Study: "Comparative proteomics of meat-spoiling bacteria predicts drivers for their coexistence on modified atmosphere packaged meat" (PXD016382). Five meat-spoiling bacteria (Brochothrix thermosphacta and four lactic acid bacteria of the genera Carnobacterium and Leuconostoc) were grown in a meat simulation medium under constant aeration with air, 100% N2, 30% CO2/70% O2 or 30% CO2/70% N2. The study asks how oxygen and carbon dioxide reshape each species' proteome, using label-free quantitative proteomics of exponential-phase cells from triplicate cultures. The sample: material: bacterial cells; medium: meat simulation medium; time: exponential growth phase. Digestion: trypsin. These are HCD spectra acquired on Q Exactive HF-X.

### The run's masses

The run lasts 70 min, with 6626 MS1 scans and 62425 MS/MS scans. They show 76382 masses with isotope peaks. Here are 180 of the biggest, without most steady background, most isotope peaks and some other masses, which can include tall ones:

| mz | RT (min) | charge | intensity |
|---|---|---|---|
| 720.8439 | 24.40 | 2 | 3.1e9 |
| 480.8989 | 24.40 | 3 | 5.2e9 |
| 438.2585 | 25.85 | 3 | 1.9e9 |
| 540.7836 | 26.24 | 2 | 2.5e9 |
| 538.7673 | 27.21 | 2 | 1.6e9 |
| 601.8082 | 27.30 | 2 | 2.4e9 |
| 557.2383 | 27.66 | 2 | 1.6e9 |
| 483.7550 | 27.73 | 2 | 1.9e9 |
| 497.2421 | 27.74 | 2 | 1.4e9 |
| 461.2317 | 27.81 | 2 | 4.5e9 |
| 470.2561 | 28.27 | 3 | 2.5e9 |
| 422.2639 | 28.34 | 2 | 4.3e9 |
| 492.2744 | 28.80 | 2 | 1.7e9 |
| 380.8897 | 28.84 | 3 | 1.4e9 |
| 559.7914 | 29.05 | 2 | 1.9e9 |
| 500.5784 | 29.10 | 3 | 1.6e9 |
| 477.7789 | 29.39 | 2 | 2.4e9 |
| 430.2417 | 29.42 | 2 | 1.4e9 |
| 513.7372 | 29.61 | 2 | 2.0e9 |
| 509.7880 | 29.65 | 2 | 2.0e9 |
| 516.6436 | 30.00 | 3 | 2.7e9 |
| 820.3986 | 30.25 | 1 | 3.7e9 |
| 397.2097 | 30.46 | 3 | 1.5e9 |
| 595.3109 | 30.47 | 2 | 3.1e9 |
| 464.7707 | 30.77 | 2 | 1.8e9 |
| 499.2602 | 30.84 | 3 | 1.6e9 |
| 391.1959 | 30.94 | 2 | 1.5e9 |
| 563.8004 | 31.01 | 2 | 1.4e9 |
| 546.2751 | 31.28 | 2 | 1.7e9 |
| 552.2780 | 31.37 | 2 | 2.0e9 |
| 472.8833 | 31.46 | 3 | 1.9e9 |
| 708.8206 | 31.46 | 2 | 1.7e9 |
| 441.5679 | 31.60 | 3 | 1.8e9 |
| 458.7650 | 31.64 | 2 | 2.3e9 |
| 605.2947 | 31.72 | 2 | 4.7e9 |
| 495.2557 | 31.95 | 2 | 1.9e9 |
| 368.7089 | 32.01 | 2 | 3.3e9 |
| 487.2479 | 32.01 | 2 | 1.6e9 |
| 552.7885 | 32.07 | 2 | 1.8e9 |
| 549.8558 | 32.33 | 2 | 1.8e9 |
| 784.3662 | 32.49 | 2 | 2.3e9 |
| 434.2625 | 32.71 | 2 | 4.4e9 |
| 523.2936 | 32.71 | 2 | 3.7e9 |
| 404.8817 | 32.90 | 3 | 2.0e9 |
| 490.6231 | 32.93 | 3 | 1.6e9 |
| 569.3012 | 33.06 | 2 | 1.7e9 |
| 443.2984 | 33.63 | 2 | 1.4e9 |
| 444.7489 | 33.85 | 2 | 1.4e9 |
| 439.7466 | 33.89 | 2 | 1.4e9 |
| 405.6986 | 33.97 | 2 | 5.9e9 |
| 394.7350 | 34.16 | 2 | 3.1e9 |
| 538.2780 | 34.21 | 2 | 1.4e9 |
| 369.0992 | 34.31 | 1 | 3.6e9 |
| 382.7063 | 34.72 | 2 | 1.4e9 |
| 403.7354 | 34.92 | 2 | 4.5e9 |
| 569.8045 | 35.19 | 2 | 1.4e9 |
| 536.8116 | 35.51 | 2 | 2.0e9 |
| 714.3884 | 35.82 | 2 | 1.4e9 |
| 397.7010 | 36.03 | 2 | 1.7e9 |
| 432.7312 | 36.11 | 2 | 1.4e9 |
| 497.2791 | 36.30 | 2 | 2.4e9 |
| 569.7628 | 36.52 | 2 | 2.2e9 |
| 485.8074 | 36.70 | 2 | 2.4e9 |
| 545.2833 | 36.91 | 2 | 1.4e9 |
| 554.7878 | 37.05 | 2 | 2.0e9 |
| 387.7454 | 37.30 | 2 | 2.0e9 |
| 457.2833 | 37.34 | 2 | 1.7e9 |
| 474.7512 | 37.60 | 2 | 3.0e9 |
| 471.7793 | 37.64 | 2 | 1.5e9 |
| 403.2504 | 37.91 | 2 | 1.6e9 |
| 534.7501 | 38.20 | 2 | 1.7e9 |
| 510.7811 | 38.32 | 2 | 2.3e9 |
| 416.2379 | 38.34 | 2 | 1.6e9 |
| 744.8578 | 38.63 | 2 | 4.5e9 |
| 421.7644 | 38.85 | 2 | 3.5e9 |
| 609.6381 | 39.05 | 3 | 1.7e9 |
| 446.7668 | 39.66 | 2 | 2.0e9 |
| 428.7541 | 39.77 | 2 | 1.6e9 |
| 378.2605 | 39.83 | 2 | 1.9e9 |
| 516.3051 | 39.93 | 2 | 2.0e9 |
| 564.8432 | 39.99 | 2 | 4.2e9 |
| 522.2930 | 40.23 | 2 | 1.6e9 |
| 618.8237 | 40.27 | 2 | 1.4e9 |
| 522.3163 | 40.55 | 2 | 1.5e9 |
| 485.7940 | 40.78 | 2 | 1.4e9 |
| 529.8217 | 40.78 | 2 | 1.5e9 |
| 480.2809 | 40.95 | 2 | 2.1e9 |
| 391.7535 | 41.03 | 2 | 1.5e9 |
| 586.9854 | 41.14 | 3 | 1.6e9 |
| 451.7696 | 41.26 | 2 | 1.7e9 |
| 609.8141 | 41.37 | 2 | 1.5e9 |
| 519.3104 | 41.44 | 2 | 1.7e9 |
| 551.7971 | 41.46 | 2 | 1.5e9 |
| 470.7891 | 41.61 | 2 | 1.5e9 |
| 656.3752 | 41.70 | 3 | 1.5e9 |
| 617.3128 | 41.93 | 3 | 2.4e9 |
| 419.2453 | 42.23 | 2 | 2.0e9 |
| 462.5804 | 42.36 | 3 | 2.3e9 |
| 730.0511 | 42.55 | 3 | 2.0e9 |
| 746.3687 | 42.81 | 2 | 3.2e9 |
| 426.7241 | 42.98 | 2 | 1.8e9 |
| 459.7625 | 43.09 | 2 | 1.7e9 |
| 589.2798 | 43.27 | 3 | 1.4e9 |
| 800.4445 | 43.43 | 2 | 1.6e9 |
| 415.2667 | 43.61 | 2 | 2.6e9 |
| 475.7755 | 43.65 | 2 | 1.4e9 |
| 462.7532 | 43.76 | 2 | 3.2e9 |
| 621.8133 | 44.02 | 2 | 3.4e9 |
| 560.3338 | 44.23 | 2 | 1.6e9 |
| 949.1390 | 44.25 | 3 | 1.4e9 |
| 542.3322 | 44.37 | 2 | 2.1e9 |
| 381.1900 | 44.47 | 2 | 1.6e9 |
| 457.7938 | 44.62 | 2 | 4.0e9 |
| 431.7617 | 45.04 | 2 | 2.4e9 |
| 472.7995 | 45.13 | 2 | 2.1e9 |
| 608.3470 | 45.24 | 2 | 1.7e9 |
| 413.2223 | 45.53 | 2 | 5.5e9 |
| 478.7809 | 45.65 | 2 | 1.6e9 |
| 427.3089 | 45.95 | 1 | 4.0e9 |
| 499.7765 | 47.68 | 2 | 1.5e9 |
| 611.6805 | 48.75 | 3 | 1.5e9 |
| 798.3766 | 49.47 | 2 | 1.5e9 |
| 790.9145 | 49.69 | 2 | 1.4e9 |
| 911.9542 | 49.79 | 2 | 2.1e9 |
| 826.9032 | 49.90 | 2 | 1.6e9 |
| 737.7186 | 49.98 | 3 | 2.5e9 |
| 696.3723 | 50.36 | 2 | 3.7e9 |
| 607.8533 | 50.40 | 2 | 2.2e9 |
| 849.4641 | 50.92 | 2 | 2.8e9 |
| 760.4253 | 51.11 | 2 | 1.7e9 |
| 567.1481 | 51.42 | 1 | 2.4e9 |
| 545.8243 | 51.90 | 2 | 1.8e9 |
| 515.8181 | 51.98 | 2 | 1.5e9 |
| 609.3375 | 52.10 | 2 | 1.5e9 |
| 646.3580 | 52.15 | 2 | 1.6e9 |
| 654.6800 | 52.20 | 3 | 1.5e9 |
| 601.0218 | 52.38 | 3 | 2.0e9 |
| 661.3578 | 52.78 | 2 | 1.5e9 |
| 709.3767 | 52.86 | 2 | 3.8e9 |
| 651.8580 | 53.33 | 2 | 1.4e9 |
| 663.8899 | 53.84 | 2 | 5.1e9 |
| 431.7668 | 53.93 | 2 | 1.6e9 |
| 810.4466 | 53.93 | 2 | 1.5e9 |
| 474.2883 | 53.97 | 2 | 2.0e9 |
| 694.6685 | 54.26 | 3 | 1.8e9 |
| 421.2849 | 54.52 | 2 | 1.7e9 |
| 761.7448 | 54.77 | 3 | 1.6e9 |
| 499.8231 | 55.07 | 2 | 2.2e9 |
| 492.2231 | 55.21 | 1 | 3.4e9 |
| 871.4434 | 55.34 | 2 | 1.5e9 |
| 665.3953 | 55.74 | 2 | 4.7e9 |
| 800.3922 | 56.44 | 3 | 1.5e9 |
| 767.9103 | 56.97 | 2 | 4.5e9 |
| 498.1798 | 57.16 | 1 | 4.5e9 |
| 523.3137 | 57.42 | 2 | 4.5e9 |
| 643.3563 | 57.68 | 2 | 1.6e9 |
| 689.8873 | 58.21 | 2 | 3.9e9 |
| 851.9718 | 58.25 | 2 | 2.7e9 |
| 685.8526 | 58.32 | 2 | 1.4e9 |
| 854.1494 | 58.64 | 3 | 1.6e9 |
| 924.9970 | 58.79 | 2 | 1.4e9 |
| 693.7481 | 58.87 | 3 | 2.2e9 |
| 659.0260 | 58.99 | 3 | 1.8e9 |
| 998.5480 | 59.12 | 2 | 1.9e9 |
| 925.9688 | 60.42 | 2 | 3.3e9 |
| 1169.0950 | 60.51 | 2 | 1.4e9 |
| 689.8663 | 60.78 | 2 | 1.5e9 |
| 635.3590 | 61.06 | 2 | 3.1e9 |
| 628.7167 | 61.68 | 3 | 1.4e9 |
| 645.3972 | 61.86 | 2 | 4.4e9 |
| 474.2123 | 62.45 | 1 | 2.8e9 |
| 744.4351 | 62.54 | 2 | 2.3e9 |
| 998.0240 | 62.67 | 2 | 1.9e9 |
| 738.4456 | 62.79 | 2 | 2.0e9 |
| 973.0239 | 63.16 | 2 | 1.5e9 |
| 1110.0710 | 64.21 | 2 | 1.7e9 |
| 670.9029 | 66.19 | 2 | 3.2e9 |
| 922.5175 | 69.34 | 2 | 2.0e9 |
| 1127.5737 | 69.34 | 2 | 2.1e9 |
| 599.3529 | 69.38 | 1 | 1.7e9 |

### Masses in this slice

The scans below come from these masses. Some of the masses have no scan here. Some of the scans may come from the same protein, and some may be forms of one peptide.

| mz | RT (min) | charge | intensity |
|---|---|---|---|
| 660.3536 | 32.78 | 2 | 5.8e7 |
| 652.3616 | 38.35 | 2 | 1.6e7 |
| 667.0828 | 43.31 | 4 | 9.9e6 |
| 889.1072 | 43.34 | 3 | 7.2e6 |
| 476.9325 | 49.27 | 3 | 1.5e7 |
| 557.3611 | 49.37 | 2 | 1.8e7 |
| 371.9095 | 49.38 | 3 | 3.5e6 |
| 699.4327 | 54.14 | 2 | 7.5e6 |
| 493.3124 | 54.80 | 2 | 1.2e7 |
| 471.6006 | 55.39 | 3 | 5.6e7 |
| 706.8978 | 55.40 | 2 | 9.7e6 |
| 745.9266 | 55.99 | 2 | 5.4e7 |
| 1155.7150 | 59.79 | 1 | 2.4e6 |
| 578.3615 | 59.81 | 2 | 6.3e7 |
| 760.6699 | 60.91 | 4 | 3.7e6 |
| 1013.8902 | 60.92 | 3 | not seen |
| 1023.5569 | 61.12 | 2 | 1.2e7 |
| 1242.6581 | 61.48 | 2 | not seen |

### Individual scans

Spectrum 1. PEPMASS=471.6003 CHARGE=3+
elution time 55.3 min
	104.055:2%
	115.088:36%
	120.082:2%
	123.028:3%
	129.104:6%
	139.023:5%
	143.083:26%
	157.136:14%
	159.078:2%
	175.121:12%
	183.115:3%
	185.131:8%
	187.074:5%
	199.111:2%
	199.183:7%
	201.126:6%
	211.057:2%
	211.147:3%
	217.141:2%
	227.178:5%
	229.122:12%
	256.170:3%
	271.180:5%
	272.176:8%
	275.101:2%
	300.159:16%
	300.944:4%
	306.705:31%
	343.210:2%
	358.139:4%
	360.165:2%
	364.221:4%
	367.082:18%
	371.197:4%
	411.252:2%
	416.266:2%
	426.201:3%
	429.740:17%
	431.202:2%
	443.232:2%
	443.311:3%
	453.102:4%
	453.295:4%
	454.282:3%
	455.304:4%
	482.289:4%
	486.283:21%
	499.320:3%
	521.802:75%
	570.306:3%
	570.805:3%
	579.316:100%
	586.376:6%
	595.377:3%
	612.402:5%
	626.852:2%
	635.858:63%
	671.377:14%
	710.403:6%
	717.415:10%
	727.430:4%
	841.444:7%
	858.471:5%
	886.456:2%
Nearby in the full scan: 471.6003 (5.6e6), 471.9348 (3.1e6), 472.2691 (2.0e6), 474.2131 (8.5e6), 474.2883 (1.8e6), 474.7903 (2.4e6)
Hits:
- AALDALMDIARPR	very high
From: Bifunctional protein PyrR (pyrR, A0AAW9JTK8)
Ion assignments:
imm(M): 104.055
a2: 115.088
b2: 143.083
internal AL-CO: 157.136
internal DA-CO: 159.078
y1: 175.121
internal AL: 185.131
internal DA: 187.074
internal LD-CO: 201.126
internal LD: 229.122
b3: 256.170
y2: 272.176
internal ALD: 300.159
y5++: 306.705
internal LMD: 360.165
y6++: 364.221
b4: 371.197
y3-NH3: 411.252
y7++: 429.740
internal DALM: 431.202
y4-NH3: 482.289
y8++: 486.283
y4: 499.320
y9++: 521.802
y10-H2O++: 570.306
y10-NH3++: 570.805
y10++: 579.316
y5-NH3: 595.377
y5: 612.402
y11-H2O++: 626.852
y11++: 635.858
y12++: 671.377
y6-NH3: 710.403
y6: 727.430
y7-NH3: 841.444
y7: 858.471

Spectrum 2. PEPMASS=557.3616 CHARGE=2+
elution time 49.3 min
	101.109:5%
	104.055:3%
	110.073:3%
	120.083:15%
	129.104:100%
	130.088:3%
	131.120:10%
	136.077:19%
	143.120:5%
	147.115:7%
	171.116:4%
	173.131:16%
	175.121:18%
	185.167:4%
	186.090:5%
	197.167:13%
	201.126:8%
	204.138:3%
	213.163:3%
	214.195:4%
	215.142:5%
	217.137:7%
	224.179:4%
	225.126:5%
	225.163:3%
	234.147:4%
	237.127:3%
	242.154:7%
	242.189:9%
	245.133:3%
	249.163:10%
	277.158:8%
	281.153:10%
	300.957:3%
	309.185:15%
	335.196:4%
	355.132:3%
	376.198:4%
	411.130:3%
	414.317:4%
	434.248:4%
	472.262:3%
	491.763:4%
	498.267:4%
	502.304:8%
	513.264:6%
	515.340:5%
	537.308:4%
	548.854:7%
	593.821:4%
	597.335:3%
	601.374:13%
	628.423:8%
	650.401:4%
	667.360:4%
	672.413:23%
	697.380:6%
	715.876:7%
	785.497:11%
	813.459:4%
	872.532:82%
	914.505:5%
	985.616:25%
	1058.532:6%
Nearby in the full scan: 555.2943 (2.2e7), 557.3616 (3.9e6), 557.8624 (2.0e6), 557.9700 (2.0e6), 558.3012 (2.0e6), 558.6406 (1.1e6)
Hits:
- KISLAVLVDR	very high
From: Bifunctional protein PyrR (pyrR, A0AAW9JTK8)
Ion assignments:
a1: 101.109
y1: 175.121
a2: 214.195
b2-H2O: 224.179
b2-NH3: 225.163
b2: 242.189
y4: 502.304
y5: 601.374
y6: 672.413
y7: 785.497
y8: 872.532
y9: 985.616

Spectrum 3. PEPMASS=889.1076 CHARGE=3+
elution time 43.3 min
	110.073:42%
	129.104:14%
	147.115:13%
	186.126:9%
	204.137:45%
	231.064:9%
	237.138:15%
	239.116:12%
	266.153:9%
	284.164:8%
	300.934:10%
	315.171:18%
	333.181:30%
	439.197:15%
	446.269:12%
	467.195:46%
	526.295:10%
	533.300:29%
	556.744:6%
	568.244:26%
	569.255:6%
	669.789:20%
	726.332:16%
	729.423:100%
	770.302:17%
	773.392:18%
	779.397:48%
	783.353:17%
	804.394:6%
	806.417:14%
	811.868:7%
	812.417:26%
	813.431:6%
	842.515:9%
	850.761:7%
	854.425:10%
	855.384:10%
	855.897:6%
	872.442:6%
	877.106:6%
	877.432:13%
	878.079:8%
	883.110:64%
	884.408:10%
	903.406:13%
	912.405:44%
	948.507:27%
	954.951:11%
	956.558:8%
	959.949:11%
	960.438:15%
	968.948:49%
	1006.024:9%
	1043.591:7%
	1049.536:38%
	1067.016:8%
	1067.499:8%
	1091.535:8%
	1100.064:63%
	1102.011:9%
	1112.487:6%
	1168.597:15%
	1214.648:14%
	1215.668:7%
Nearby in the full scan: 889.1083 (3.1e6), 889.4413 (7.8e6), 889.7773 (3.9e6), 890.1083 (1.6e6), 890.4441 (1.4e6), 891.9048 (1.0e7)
Hits:
- DDVHTSDGREPEINGSNIPVSIEGK	very high
From: Bifunctional protein PyrR (pyrR, A0AAW9JTK8)
Ion assignments:
imm(H): 110.073
y1-H2O: 129.104
y1: 147.115
y2-H2O: 186.126
y2: 204.137
b2: 231.064
internal VH: 237.138
internal HT: 239.116
internal PVS-H2O: 266.153
internal PVS: 284.164
y3-H2O: 315.171
y3: 333.181
a4: 439.197
y4: 446.269
b4: 467.195
internal PVSIE: 526.295
y5: 533.300
b10++: 556.744
b5: 568.244
b12++: 669.789
b13++: 726.332
y7: 729.423
b7: 770.302
y22+++: 779.397
b14++: 783.353
b15++: 811.868
y23+++: 812.417
y8: 842.515
y24+++: 850.761
b16++: 855.384
precursor-H2O+++: 883.110
b17-H2O++: 903.406
b17++: 912.405
y18++: 948.507
y9: 956.558
b18-H2O++: 959.949
b18-NH3++: 960.438
b18++: 968.948
y19++: 1006.024
y10: 1043.591
y20++: 1049.536
b20++: 1067.016
y21++: 1100.064
b21-NH3++: 1102.011
b10: 1112.487
y22++: 1168.597
y12: 1214.648

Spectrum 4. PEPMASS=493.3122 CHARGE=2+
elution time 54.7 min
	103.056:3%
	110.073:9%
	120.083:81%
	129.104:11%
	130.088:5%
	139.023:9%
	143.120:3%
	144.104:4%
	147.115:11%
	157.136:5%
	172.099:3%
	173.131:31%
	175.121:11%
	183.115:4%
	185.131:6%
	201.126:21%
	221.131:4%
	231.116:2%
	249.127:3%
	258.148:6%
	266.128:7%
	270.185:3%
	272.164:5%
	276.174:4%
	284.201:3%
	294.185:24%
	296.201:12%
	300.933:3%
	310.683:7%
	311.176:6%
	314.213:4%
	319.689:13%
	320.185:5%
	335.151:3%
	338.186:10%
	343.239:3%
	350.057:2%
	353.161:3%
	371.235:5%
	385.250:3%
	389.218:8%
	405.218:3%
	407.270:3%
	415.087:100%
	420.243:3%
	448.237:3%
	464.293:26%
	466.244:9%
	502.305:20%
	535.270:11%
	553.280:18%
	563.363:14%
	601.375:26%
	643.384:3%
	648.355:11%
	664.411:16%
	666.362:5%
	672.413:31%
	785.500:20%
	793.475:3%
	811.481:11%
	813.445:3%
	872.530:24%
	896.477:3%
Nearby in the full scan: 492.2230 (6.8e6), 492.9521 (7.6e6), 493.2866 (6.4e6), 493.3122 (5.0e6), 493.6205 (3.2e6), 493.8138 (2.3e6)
Relative to scan 2, this peptide measures about 128.10 Da lighter. Shared peaks include that scan's y1, y4, y5, y6, y7 and y8.
Hits:
- ISLAVLVDR	very high
From: Bifunctional protein PyrR (pyrR, A0AAW9JTK8)
Ion assignments:
a2: 173.131
y1: 175.121
b2-H2O: 183.115
b2: 201.126
internal SLA: 272.164
internal LAV: 284.201
b3-H2O: 296.201
b3: 314.213
internal SLAV: 371.235
b4: 385.250
y3: 389.218
y4: 502.305
y5: 601.375
y6: 672.413
y7: 785.500
y8: 872.530
Likely interfering peptide: SIHQSIFTVGIFK (3+, m/z 492.95): y1 147.115, y2 294.185, b3 338.186, y3 407.270, y4 464.293, b4 466.244, b5 553.280, y5 563.363, y6 664.411, b6 666.362, y7 811.481

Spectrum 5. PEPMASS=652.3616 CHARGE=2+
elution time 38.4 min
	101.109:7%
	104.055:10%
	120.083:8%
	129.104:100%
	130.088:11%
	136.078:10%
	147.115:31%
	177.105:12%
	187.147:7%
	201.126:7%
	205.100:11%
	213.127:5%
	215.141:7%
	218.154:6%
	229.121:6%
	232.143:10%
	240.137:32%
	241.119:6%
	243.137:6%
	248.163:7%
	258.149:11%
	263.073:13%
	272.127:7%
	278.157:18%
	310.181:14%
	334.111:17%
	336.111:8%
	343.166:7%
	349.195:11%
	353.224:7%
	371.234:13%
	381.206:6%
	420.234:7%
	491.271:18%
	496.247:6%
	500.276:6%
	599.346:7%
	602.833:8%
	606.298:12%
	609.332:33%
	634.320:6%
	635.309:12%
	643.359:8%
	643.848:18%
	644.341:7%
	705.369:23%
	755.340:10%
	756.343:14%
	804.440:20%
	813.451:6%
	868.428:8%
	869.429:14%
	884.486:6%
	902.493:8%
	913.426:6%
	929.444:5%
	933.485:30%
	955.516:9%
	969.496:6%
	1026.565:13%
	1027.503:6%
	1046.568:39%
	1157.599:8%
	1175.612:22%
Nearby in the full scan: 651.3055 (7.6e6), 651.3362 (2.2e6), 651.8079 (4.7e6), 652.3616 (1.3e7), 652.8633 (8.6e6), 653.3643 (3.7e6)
Hits:
- KEIEVVDAAAMK	very high
From: Bifunctional protein PyrR (pyrR, A0AAW9JTK8)
Ion assignments:
a1: 101.109
imm(M): 104.055
y1-H2O: 129.104
y1-NH3: 130.088
y1: 147.115
internal EV-CO: 201.126
internal EI-CO: 215.141
internal EV: 229.121
b2-H2O: 240.137
b2-NH3: 241.119
internal EI: 243.137
b2: 258.149
y2: 278.157
y3: 349.195
b3-H2O: 353.224
b3: 371.234
y4: 420.234
y5: 491.271
b4: 500.276
b5: 599.346
y6: 606.298
precursor-H2O++: 643.359
precursor-NH3++: 643.848
y7: 705.369
y8: 804.440
b7: 813.451
b8: 884.486
y9: 933.485
b9: 955.516
b10: 1026.565
y10: 1046.568
b11: 1157.599
y11: 1175.612

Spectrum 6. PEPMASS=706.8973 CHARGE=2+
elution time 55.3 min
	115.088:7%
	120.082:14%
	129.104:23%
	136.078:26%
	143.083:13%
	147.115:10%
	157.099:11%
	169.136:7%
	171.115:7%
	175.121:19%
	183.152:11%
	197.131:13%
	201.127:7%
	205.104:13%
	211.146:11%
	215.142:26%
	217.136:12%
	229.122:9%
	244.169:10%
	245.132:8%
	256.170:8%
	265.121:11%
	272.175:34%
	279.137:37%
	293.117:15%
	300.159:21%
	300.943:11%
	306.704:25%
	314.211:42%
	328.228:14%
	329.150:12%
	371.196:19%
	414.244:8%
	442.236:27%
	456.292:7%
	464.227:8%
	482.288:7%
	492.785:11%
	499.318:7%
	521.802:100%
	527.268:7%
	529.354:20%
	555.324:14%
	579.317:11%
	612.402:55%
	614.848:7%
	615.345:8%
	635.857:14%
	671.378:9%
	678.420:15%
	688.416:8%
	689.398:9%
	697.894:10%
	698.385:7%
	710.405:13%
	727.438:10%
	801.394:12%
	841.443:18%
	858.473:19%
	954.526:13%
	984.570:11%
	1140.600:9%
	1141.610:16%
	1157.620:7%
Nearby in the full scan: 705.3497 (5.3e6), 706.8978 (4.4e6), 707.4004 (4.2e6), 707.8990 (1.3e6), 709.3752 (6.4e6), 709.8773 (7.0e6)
Same neutral mass as scan 1, at another charge and at about the same time. The peaks in common include scan 1's y2, y4, y5, y7, y9++, y10++, y11++ and y12++.
Hits:
- AALDALMDIARPR	very high
From: Bifunctional protein PyrR (pyrR, A0AAW9JTK8)
Ion assignments:
a2: 115.088
b2: 143.083
y1: 175.121
internal LD-CO: 201.127
internal LD: 229.122
b3: 256.170
y2: 272.175
internal ALD: 300.159
b4: 371.196
b5: 442.236
y4-NH3: 482.288
y4: 499.318
y9++: 521.802
b6: 555.324
y10++: 579.317
y5: 612.402
y11++: 635.857
y12++: 671.378
precursor-H2O++: 697.894
precursor-NH3++: 698.385
y6-NH3: 710.405
b8: 801.394
y7-NH3: 841.443
y7: 858.473
y8-NH3: 954.526
y10-NH3: 1140.600
b11: 1141.610
y10: 1157.620

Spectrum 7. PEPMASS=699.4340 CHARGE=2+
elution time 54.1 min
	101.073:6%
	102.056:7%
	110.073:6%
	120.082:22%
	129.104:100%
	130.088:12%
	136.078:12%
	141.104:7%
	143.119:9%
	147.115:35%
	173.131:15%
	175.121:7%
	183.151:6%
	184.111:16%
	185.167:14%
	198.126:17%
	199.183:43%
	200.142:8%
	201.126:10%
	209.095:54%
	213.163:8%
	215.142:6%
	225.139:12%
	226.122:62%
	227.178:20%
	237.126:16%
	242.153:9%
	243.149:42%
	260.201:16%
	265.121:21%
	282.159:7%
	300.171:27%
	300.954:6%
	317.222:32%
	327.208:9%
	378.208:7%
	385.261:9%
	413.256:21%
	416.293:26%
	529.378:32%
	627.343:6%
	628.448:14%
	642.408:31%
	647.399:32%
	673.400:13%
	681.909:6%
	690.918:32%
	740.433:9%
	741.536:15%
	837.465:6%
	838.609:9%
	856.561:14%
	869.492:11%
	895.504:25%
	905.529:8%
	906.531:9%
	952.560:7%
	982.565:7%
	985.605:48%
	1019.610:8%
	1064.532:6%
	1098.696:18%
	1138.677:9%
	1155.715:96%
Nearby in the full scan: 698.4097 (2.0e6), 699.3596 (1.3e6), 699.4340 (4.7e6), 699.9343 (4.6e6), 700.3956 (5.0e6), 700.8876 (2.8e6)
Hits:
- NKGIEDLVLVGIK	very high
From: Bifunctional protein PyrR (pyrR, A0AAW9JTK8)
Ion assignments:
imm(E): 102.056
y1-H2O: 129.104
y1-NH3: 130.088
y1: 147.115
internal LV-CO: 185.167
internal LV: 213.163
b2-H2O: 225.139
b2-NH3: 226.122
b2: 243.149
y2: 260.201
b3-H2O: 282.159
b3: 300.171
y3: 317.222
a4: 385.261
b4: 413.256
y4: 416.293
y5: 529.378
y6: 628.448
y12++: 642.408
precursor-NH3++: 690.918
y7: 741.536
y8: 856.561
b8: 869.492
b9: 982.565
y9: 985.605
y10: 1098.696
y11-NH3: 1138.677
y11: 1155.715

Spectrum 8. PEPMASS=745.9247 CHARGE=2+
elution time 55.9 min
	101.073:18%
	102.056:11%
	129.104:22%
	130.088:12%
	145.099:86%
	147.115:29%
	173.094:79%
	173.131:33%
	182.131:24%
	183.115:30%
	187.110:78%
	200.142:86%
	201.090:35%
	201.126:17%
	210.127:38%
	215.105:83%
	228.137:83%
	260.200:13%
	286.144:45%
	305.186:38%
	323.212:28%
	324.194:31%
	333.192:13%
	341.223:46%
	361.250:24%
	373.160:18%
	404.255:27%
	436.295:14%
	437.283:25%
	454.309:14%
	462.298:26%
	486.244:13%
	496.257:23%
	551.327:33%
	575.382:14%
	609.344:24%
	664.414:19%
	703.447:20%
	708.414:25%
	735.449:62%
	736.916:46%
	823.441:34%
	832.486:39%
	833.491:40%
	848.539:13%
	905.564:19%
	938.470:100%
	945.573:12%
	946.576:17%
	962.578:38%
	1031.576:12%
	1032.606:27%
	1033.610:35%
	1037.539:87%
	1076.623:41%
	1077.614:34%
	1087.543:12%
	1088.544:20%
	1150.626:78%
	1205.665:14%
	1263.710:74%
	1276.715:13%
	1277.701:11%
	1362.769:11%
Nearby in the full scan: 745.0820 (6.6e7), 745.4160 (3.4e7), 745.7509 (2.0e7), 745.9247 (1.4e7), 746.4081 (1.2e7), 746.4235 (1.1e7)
Hits:
- QVILVDDVLYTGR	very high
From: Bifunctional protein PyrR (pyrR, A0AAW9JTK8)
Ion assignments:
a1: 101.073
a2: 200.142
b2-H2O: 210.127
b2: 228.137
b3-H2O: 323.212
b3-NH3: 324.194
y3: 333.192
b3: 341.223
b4-H2O: 436.295
b4-NH3: 437.283
b4: 454.309
y4: 496.257
y5: 609.344
y6: 708.414
precursor-H2O++: 736.916
y7: 823.441
y8: 938.470
y9: 1037.539
y10: 1150.626
y11: 1263.710
y12: 1362.769
Likely interfering peptide: DVAENGGIALFVGTK (2+, m/z 745.91): y1 147.115, b2 215.105, b3 286.144, y3 305.186, y4 404.255, y5 551.327, y6 664.414, y7 735.449, y8 848.539, y10 962.578, y11 1076.623, y12 1205.665

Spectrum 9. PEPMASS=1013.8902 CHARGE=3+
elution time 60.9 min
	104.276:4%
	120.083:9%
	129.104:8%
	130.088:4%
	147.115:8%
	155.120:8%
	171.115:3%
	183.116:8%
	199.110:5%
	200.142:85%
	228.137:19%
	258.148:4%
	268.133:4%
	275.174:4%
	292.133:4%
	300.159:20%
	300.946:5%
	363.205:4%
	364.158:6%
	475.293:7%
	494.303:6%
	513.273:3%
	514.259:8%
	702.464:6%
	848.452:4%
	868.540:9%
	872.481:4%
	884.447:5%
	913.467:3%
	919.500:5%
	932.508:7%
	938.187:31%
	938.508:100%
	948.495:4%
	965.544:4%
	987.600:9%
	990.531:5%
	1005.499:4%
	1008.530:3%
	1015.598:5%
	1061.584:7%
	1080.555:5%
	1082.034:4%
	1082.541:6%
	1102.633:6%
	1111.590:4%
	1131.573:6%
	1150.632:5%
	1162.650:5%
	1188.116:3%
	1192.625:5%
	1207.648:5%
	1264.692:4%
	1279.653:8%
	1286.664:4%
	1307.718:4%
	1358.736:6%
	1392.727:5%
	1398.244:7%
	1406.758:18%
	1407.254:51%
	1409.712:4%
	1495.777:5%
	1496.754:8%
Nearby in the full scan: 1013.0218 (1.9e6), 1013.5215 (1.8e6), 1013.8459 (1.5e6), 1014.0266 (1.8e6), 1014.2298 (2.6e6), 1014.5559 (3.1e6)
Hits:
- NIPTSLDEQIKVEVEELDGLDKVSIQK	high
From: Bifunctional protein PyrR (pyrR, A0AAW9JTK8)
Ion assignments:
y1-H2O: 129.104
y1-NH3: 130.088
y1: 147.115
a2: 200.142
b2: 228.137
y2-NH3: 258.148
y2: 275.174
y4: 475.293
y9++: 494.303
b5: 513.273
internal PTSLD: 514.259
y6: 702.464
b15++: 848.452
y9: 987.600
y10: 1102.633
b10: 1111.590
y21++: 1207.648
y23++: 1307.718
y25-NH3++: 1398.244
y25++: 1406.758
y25++ isotope: 1407.254

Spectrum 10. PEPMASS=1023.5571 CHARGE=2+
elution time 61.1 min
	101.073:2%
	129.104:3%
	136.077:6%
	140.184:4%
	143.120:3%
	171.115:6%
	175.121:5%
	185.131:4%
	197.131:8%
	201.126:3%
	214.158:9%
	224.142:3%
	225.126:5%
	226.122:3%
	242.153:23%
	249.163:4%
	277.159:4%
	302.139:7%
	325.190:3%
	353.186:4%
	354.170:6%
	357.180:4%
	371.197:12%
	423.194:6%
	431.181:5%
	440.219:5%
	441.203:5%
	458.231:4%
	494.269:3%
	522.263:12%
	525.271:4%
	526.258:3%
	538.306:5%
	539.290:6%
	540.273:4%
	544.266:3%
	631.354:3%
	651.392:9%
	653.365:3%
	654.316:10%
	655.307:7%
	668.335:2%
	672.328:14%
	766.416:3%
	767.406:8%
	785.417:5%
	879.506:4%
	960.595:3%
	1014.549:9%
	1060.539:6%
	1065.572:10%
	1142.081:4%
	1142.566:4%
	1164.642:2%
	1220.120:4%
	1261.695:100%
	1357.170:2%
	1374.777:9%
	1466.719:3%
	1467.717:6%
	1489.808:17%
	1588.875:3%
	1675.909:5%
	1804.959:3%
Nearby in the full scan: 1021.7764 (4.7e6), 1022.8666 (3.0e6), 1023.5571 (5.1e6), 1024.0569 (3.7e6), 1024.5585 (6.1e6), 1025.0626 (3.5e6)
Hits:
- QLESVDIPVGELDISLYR	very high
From: Bifunctional protein PyrR (pyrR, A0AAW9JTK8)
Ion assignments:
a1: 101.073
imm(Y): 136.077
y1: 175.121
internal PV: 197.131
internal IS: 201.126
a2: 214.158
b2-H2O: 224.142
b2-NH3: 225.126
b2: 242.153
internal LY-CO: 249.163
internal LY: 277.159
internal SVD: 302.139
b3-H2O: 353.186
b3-NH3: 354.170
b3: 371.197
internal ESVD: 431.181
b4-H2O: 440.219
b4-NH3: 441.203
b4: 458.231
y4: 538.306
b5-H2O: 539.290
b5-NH3: 540.273
y11++: 631.354
y5: 651.392
b6-H2O: 654.316
b6-NH3: 655.307
b6: 672.328
y6: 766.416
b7-H2O: 767.406
b7: 785.417
y7: 879.506
precursor-H2O++: 1014.549
y9: 1065.572
y10: 1164.642
y11: 1261.695
y12: 1374.777
y13: 1489.808
y14: 1588.875
y15: 1675.909
y16: 1804.959

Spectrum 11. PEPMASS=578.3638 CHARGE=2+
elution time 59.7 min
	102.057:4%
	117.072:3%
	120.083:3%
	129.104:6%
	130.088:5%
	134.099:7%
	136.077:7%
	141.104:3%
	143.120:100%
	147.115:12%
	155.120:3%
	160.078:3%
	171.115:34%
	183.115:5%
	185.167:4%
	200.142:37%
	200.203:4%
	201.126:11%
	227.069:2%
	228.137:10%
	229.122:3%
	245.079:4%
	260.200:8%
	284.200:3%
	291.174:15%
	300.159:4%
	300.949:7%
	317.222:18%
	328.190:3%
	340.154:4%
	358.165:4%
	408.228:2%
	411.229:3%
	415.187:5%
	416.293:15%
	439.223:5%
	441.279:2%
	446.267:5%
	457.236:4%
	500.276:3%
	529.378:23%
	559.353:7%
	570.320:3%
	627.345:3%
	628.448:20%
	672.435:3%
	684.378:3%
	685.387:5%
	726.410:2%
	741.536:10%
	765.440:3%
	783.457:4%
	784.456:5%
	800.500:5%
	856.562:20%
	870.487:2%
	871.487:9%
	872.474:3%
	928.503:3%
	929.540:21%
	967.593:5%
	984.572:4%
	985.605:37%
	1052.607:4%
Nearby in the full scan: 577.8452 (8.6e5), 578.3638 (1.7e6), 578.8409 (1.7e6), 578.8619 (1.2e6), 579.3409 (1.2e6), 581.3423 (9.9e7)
Compared with scan 7, this peptide measures about 242.14 Da lighter. The peaks in common include that scan's y2, y3, y4, y5, y6, y7, y8 and y9. Moved by the same mass: scan 7's b4 to 171.115 (b2 here), b8 to 627.345 (b6 here).
Hits:
- GIEDLVLVGIK	very high
From: Bifunctional protein PyrR (pyrR, A0AAW9JTK8)
Ion assignments:
imm(E): 102.057
y1-H2O: 129.104
y1-NH3: 130.088
a2: 143.120
y1: 147.115
b2: 171.115
internal DL-CO: 201.126
internal ED-H2O: 227.069
internal DL: 229.122
internal ED: 245.079
y2: 260.200
b3: 300.159
y3: 317.222
internal DLV: 328.190
internal IED-H2O: 340.154
internal IED: 358.165
b4: 415.187
y4: 416.293
internal DLVL: 441.279
internal EDLV: 457.236
y5: 529.378
b6: 627.345
y6: 628.448
y7: 741.536
y8: 856.562
y9-H2O: 967.593
y9: 985.605
Likely interfering peptide: GILSVYLNFK (2+, m/z 577.34): b3 284.200, y3 408.228, y5 684.378, y7 870.487

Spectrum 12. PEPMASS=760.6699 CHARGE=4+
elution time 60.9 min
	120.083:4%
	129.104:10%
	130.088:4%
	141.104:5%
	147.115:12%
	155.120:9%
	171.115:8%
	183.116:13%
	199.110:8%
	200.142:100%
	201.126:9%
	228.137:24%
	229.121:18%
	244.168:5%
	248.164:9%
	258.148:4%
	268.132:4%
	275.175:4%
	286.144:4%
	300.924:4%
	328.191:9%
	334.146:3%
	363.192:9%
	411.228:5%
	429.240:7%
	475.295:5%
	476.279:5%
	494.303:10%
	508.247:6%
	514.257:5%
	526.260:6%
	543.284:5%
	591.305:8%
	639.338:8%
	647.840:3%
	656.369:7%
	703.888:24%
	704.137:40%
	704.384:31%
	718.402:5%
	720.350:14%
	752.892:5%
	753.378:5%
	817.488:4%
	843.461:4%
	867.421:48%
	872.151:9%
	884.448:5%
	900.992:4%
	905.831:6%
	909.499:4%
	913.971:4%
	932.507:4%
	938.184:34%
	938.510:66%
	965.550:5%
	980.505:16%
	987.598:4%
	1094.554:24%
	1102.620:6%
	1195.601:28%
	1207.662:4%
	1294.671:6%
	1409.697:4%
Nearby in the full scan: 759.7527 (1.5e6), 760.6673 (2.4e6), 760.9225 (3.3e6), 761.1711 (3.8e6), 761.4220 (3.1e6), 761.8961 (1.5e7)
Same neutral mass as scan 9, in a different charge state and at about the same time. Shared peaks include scan 9's b2, y1, y2, y4, y9, y9++, y10 and y21++.
Hits:
- NIPTSLDEQIKVEVEELDGLDKVSIQK	high
From: Bifunctional protein PyrR (pyrR, A0AAW9JTK8)
Ion assignments:
y1-H2O: 129.104
y1-NH3: 130.088
y1: 147.115
a2: 200.142
b2: 228.137
y2-NH3: 258.148
internal PTS-H2O: 268.132
y2: 275.175
internal PTS: 286.144
internal VEV: 328.191
y4: 475.295
y9++: 494.303
internal PTSLD: 514.257
y25++++: 703.888
y25++++ isotope: 704.137
y25++++ 2nd isotope: 704.384
y7: 817.488
y23+++: 872.151
y16++: 900.992
y24+++: 905.831
y25+++: 938.184
y9: 987.598
b10-NH3: 1094.554
y10: 1102.620
y21++: 1207.662

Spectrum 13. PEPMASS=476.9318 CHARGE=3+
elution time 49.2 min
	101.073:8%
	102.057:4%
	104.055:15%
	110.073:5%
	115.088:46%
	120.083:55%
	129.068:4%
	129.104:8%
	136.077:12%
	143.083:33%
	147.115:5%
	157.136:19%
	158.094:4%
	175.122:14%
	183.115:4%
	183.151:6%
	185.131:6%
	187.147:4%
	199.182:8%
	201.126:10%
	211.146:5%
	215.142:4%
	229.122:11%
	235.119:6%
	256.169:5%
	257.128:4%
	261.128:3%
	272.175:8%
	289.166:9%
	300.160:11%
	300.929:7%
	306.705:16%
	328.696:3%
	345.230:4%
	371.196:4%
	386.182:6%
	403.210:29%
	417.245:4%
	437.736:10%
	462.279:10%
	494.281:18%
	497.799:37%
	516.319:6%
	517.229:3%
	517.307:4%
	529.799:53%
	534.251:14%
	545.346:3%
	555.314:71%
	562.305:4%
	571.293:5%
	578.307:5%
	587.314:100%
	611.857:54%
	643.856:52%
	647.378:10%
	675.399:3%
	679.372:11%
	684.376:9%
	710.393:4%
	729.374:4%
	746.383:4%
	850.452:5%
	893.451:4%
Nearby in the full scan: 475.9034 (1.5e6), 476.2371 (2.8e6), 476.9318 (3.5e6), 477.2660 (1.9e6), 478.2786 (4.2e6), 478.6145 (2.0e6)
Relative to scan 6, the neutral mass is about 15.99 Da heavier. The peaks in common include that scan's b2, b3, b4, y1 and y2. Shifted by that mass, divided by the ion's charge: scan 6's y9++ to 529.799, y10++ to 587.314, y11++ to 643.856, y12++ to 679.372.
Hits:
- AALDALM(+15.99)DIARPR	very high
From: Bifunctional protein PyrR (pyrR, A0AAW9JTK8)
Ion assignments:
imm(M): 104.055
a2: 115.088
b2: 143.083
internal AL-CO: 157.136
y1-NH3: 158.094
y1: 175.122
internal AL: 185.131
internal LD-CO: 201.126
internal LD: 229.122
b3: 256.169
internal LM(+15.99): 261.128
y2: 272.175
internal ALD: 300.160
y5++: 306.705
b4: 371.196
y7++: 437.736
y8-CH4SO++: 462.279
y8++: 494.281
y9-CH4SO++: 497.799
y9++: 529.799
y10-CH4SO++: 555.314
y10-H2O++: 578.307
y10++: 587.314
y11-CH4SO++: 611.857
y11++: 643.856
y12-CH4SO++: 647.378
y12++: 679.372

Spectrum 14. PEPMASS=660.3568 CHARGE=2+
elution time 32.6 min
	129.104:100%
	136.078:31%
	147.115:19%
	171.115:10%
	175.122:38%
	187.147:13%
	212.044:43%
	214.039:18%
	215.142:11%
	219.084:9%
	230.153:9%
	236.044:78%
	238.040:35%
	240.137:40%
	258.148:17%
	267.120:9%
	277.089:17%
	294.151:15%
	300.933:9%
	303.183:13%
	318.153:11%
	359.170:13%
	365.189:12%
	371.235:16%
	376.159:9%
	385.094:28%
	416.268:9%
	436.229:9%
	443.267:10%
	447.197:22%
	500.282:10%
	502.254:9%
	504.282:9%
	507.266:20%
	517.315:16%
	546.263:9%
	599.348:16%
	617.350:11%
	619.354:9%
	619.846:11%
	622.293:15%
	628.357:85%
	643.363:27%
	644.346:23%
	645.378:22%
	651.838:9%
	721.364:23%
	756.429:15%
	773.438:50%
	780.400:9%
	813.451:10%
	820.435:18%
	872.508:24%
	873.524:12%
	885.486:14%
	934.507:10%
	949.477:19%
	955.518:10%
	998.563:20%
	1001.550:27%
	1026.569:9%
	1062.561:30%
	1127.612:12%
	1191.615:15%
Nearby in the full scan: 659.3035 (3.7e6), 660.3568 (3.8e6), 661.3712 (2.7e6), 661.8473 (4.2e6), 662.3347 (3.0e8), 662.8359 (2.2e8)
Compared with scan 5, this peptide measures about 15.99 Da heavier. Recurring here: that scan's b2, b3, b4, b5, b7, b9, b10 and y1. Moved by the same mass: that scan's y2 to 294.151, y3 to 365.189, y4 to 436.229, y5 to 507.266, y6 to 622.293.
Hits:
- KEIEVVDAAAM(+15.99)K	very high
From: Bifunctional protein PyrR (pyrR, A0AAW9JTK8)
Ion assignments:
y1-H2O: 129.104
y1: 147.115
a2: 230.153
b2-H2O: 240.137
b2: 258.148
y2: 294.151
y3: 365.189
b3: 371.235
y4: 436.229
y5-CH4SO: 443.267
b4: 500.282
y5: 507.266
b5: 599.348
y6: 622.293
precursor-CH4SO++: 628.357
precursor-NH3++: 651.838
y7: 721.364
y8-CH4SO: 756.429
b7: 813.451
y8: 820.435
y9: 949.477
b9: 955.518
a10: 998.563
b10: 1026.569
y10: 1062.561
y11-CH4SO: 1127.612
y11: 1191.615
Likely interfering peptide: VAM(+15.99)EVQQTLQR (2+, m/z 659.85): b2 171.115, y1 175.122, y2 303.183, b3 318.153, y3 416.268, b4 447.197, y4 517.315, b5 546.263, y5 645.378, y6 773.438, y7 872.508, y8 1001.550

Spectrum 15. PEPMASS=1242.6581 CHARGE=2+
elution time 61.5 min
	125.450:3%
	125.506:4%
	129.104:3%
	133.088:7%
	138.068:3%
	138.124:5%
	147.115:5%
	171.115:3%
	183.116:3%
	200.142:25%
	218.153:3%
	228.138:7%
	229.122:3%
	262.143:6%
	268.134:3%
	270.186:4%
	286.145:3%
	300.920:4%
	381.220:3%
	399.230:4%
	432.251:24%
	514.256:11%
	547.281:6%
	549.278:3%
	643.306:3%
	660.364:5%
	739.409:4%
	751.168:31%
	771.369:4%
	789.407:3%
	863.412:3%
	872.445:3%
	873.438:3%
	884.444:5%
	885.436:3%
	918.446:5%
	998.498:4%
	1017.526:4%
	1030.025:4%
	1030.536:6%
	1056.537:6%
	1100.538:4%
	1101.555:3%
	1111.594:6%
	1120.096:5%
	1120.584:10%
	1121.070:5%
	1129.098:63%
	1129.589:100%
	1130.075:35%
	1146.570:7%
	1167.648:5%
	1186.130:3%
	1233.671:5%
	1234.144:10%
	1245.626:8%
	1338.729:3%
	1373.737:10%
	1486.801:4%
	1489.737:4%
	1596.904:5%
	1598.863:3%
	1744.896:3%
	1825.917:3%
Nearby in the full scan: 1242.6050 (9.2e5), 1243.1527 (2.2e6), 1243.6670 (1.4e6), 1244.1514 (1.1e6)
Against scan 9, this peptide measures about 555.35 Da lighter. Recurring here: that scan's b2, b10 and y1. Moved by the same mass, divided by the ion's charge: scan 9's y9 to 432.251 (y4 here), y10 to 547.281 (y5 here), y23++ to 1030.025 (y18++ here), y25++ to 1129.098 (y20++ here).
Hits:
- NIPTSLDEQIKVEVEELDGLDK	moderate
- NIPTSLDEQIKVEVEEIDGLDK	very low
Mass alone cannot separate the I and L versions.
From: Bifunctional protein PyrR (pyrR, A0AAW9JTK8)
Ion assignments (top candidate):
y1-H2O: 129.104
y1: 147.115
a2: 200.142
b2: 228.138
y2: 262.143
internal PTS-H2O: 268.134
internal PTS: 286.145
internal IPTS: 399.230
y4: 432.251
internal PTSLD: 514.256
y5: 547.281
internal PTSLDE: 643.306
y6: 660.364
y7: 789.407
y8: 918.446
b9: 998.498
y9: 1017.526
y18++: 1030.025
b10: 1111.594
y20-H2O++: 1120.096
y20-NH3++: 1120.584
y20++: 1129.098
y10: 1146.570
precursor-H2O++: 1233.671
precursor-NH3++: 1234.144
y11: 1245.626
b12: 1338.729
y12: 1373.737
y13: 1486.801

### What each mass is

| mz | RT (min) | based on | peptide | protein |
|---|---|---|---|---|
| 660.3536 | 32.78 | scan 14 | KEIEVVDAAAM(+15.99)K | pyrR |
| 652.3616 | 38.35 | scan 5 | KEIEVVDAAAMK | pyrR |
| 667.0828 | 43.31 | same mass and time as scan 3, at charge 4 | DDVHTSDGREPEINGSNIPVSIEGK | pyrR |
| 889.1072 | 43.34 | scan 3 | DDVHTSDGREPEINGSNIPVSIEGK | pyrR |
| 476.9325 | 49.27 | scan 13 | AALDALM(+15.99)DIARPR | pyrR |
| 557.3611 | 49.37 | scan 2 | KISLAVLVDR | pyrR |
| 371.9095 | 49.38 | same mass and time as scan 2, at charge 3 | KISLAVLVDR | pyrR |
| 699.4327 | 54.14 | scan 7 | NKGIEDLVLVGIK | pyrR |
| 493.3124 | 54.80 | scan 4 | ISLAVLVDR | pyrR |
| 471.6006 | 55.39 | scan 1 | AALDALMDIARPR | pyrR |
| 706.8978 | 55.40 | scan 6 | AALDALMDIARPR | pyrR |
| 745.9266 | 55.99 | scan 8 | QVILVDDVLYTGR | pyrR |
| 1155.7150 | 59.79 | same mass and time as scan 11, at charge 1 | GIEDLVLVGIK | pyrR |
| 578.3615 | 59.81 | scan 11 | GIEDLVLVGIK | pyrR |
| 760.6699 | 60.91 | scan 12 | NIPTSLDEQIKVEVEELDGLDKVSIQK | pyrR |
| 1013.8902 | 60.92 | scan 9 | NIPTSLDEQIKVEVEELDGLDKVSIQK | pyrR |
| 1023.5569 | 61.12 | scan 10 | QLESVDIPVGELDISLYR | pyrR |
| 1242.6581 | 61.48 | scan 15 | NIPTSLDEQIKVEVEELDGLDK (I or L uncertain) | pyrR |

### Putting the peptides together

- Scans 1, 2, 3, 4, 5, 6, 7, 8, 9, 10, 11, 12, 13, 14 and 15: 11 peptides of Bifunctional protein PyrR (pyrR, A0AAW9JTK8). These scans cover residues 5-16, 30-42, 58-113, 117-139 and 154-180 of its 182 residues.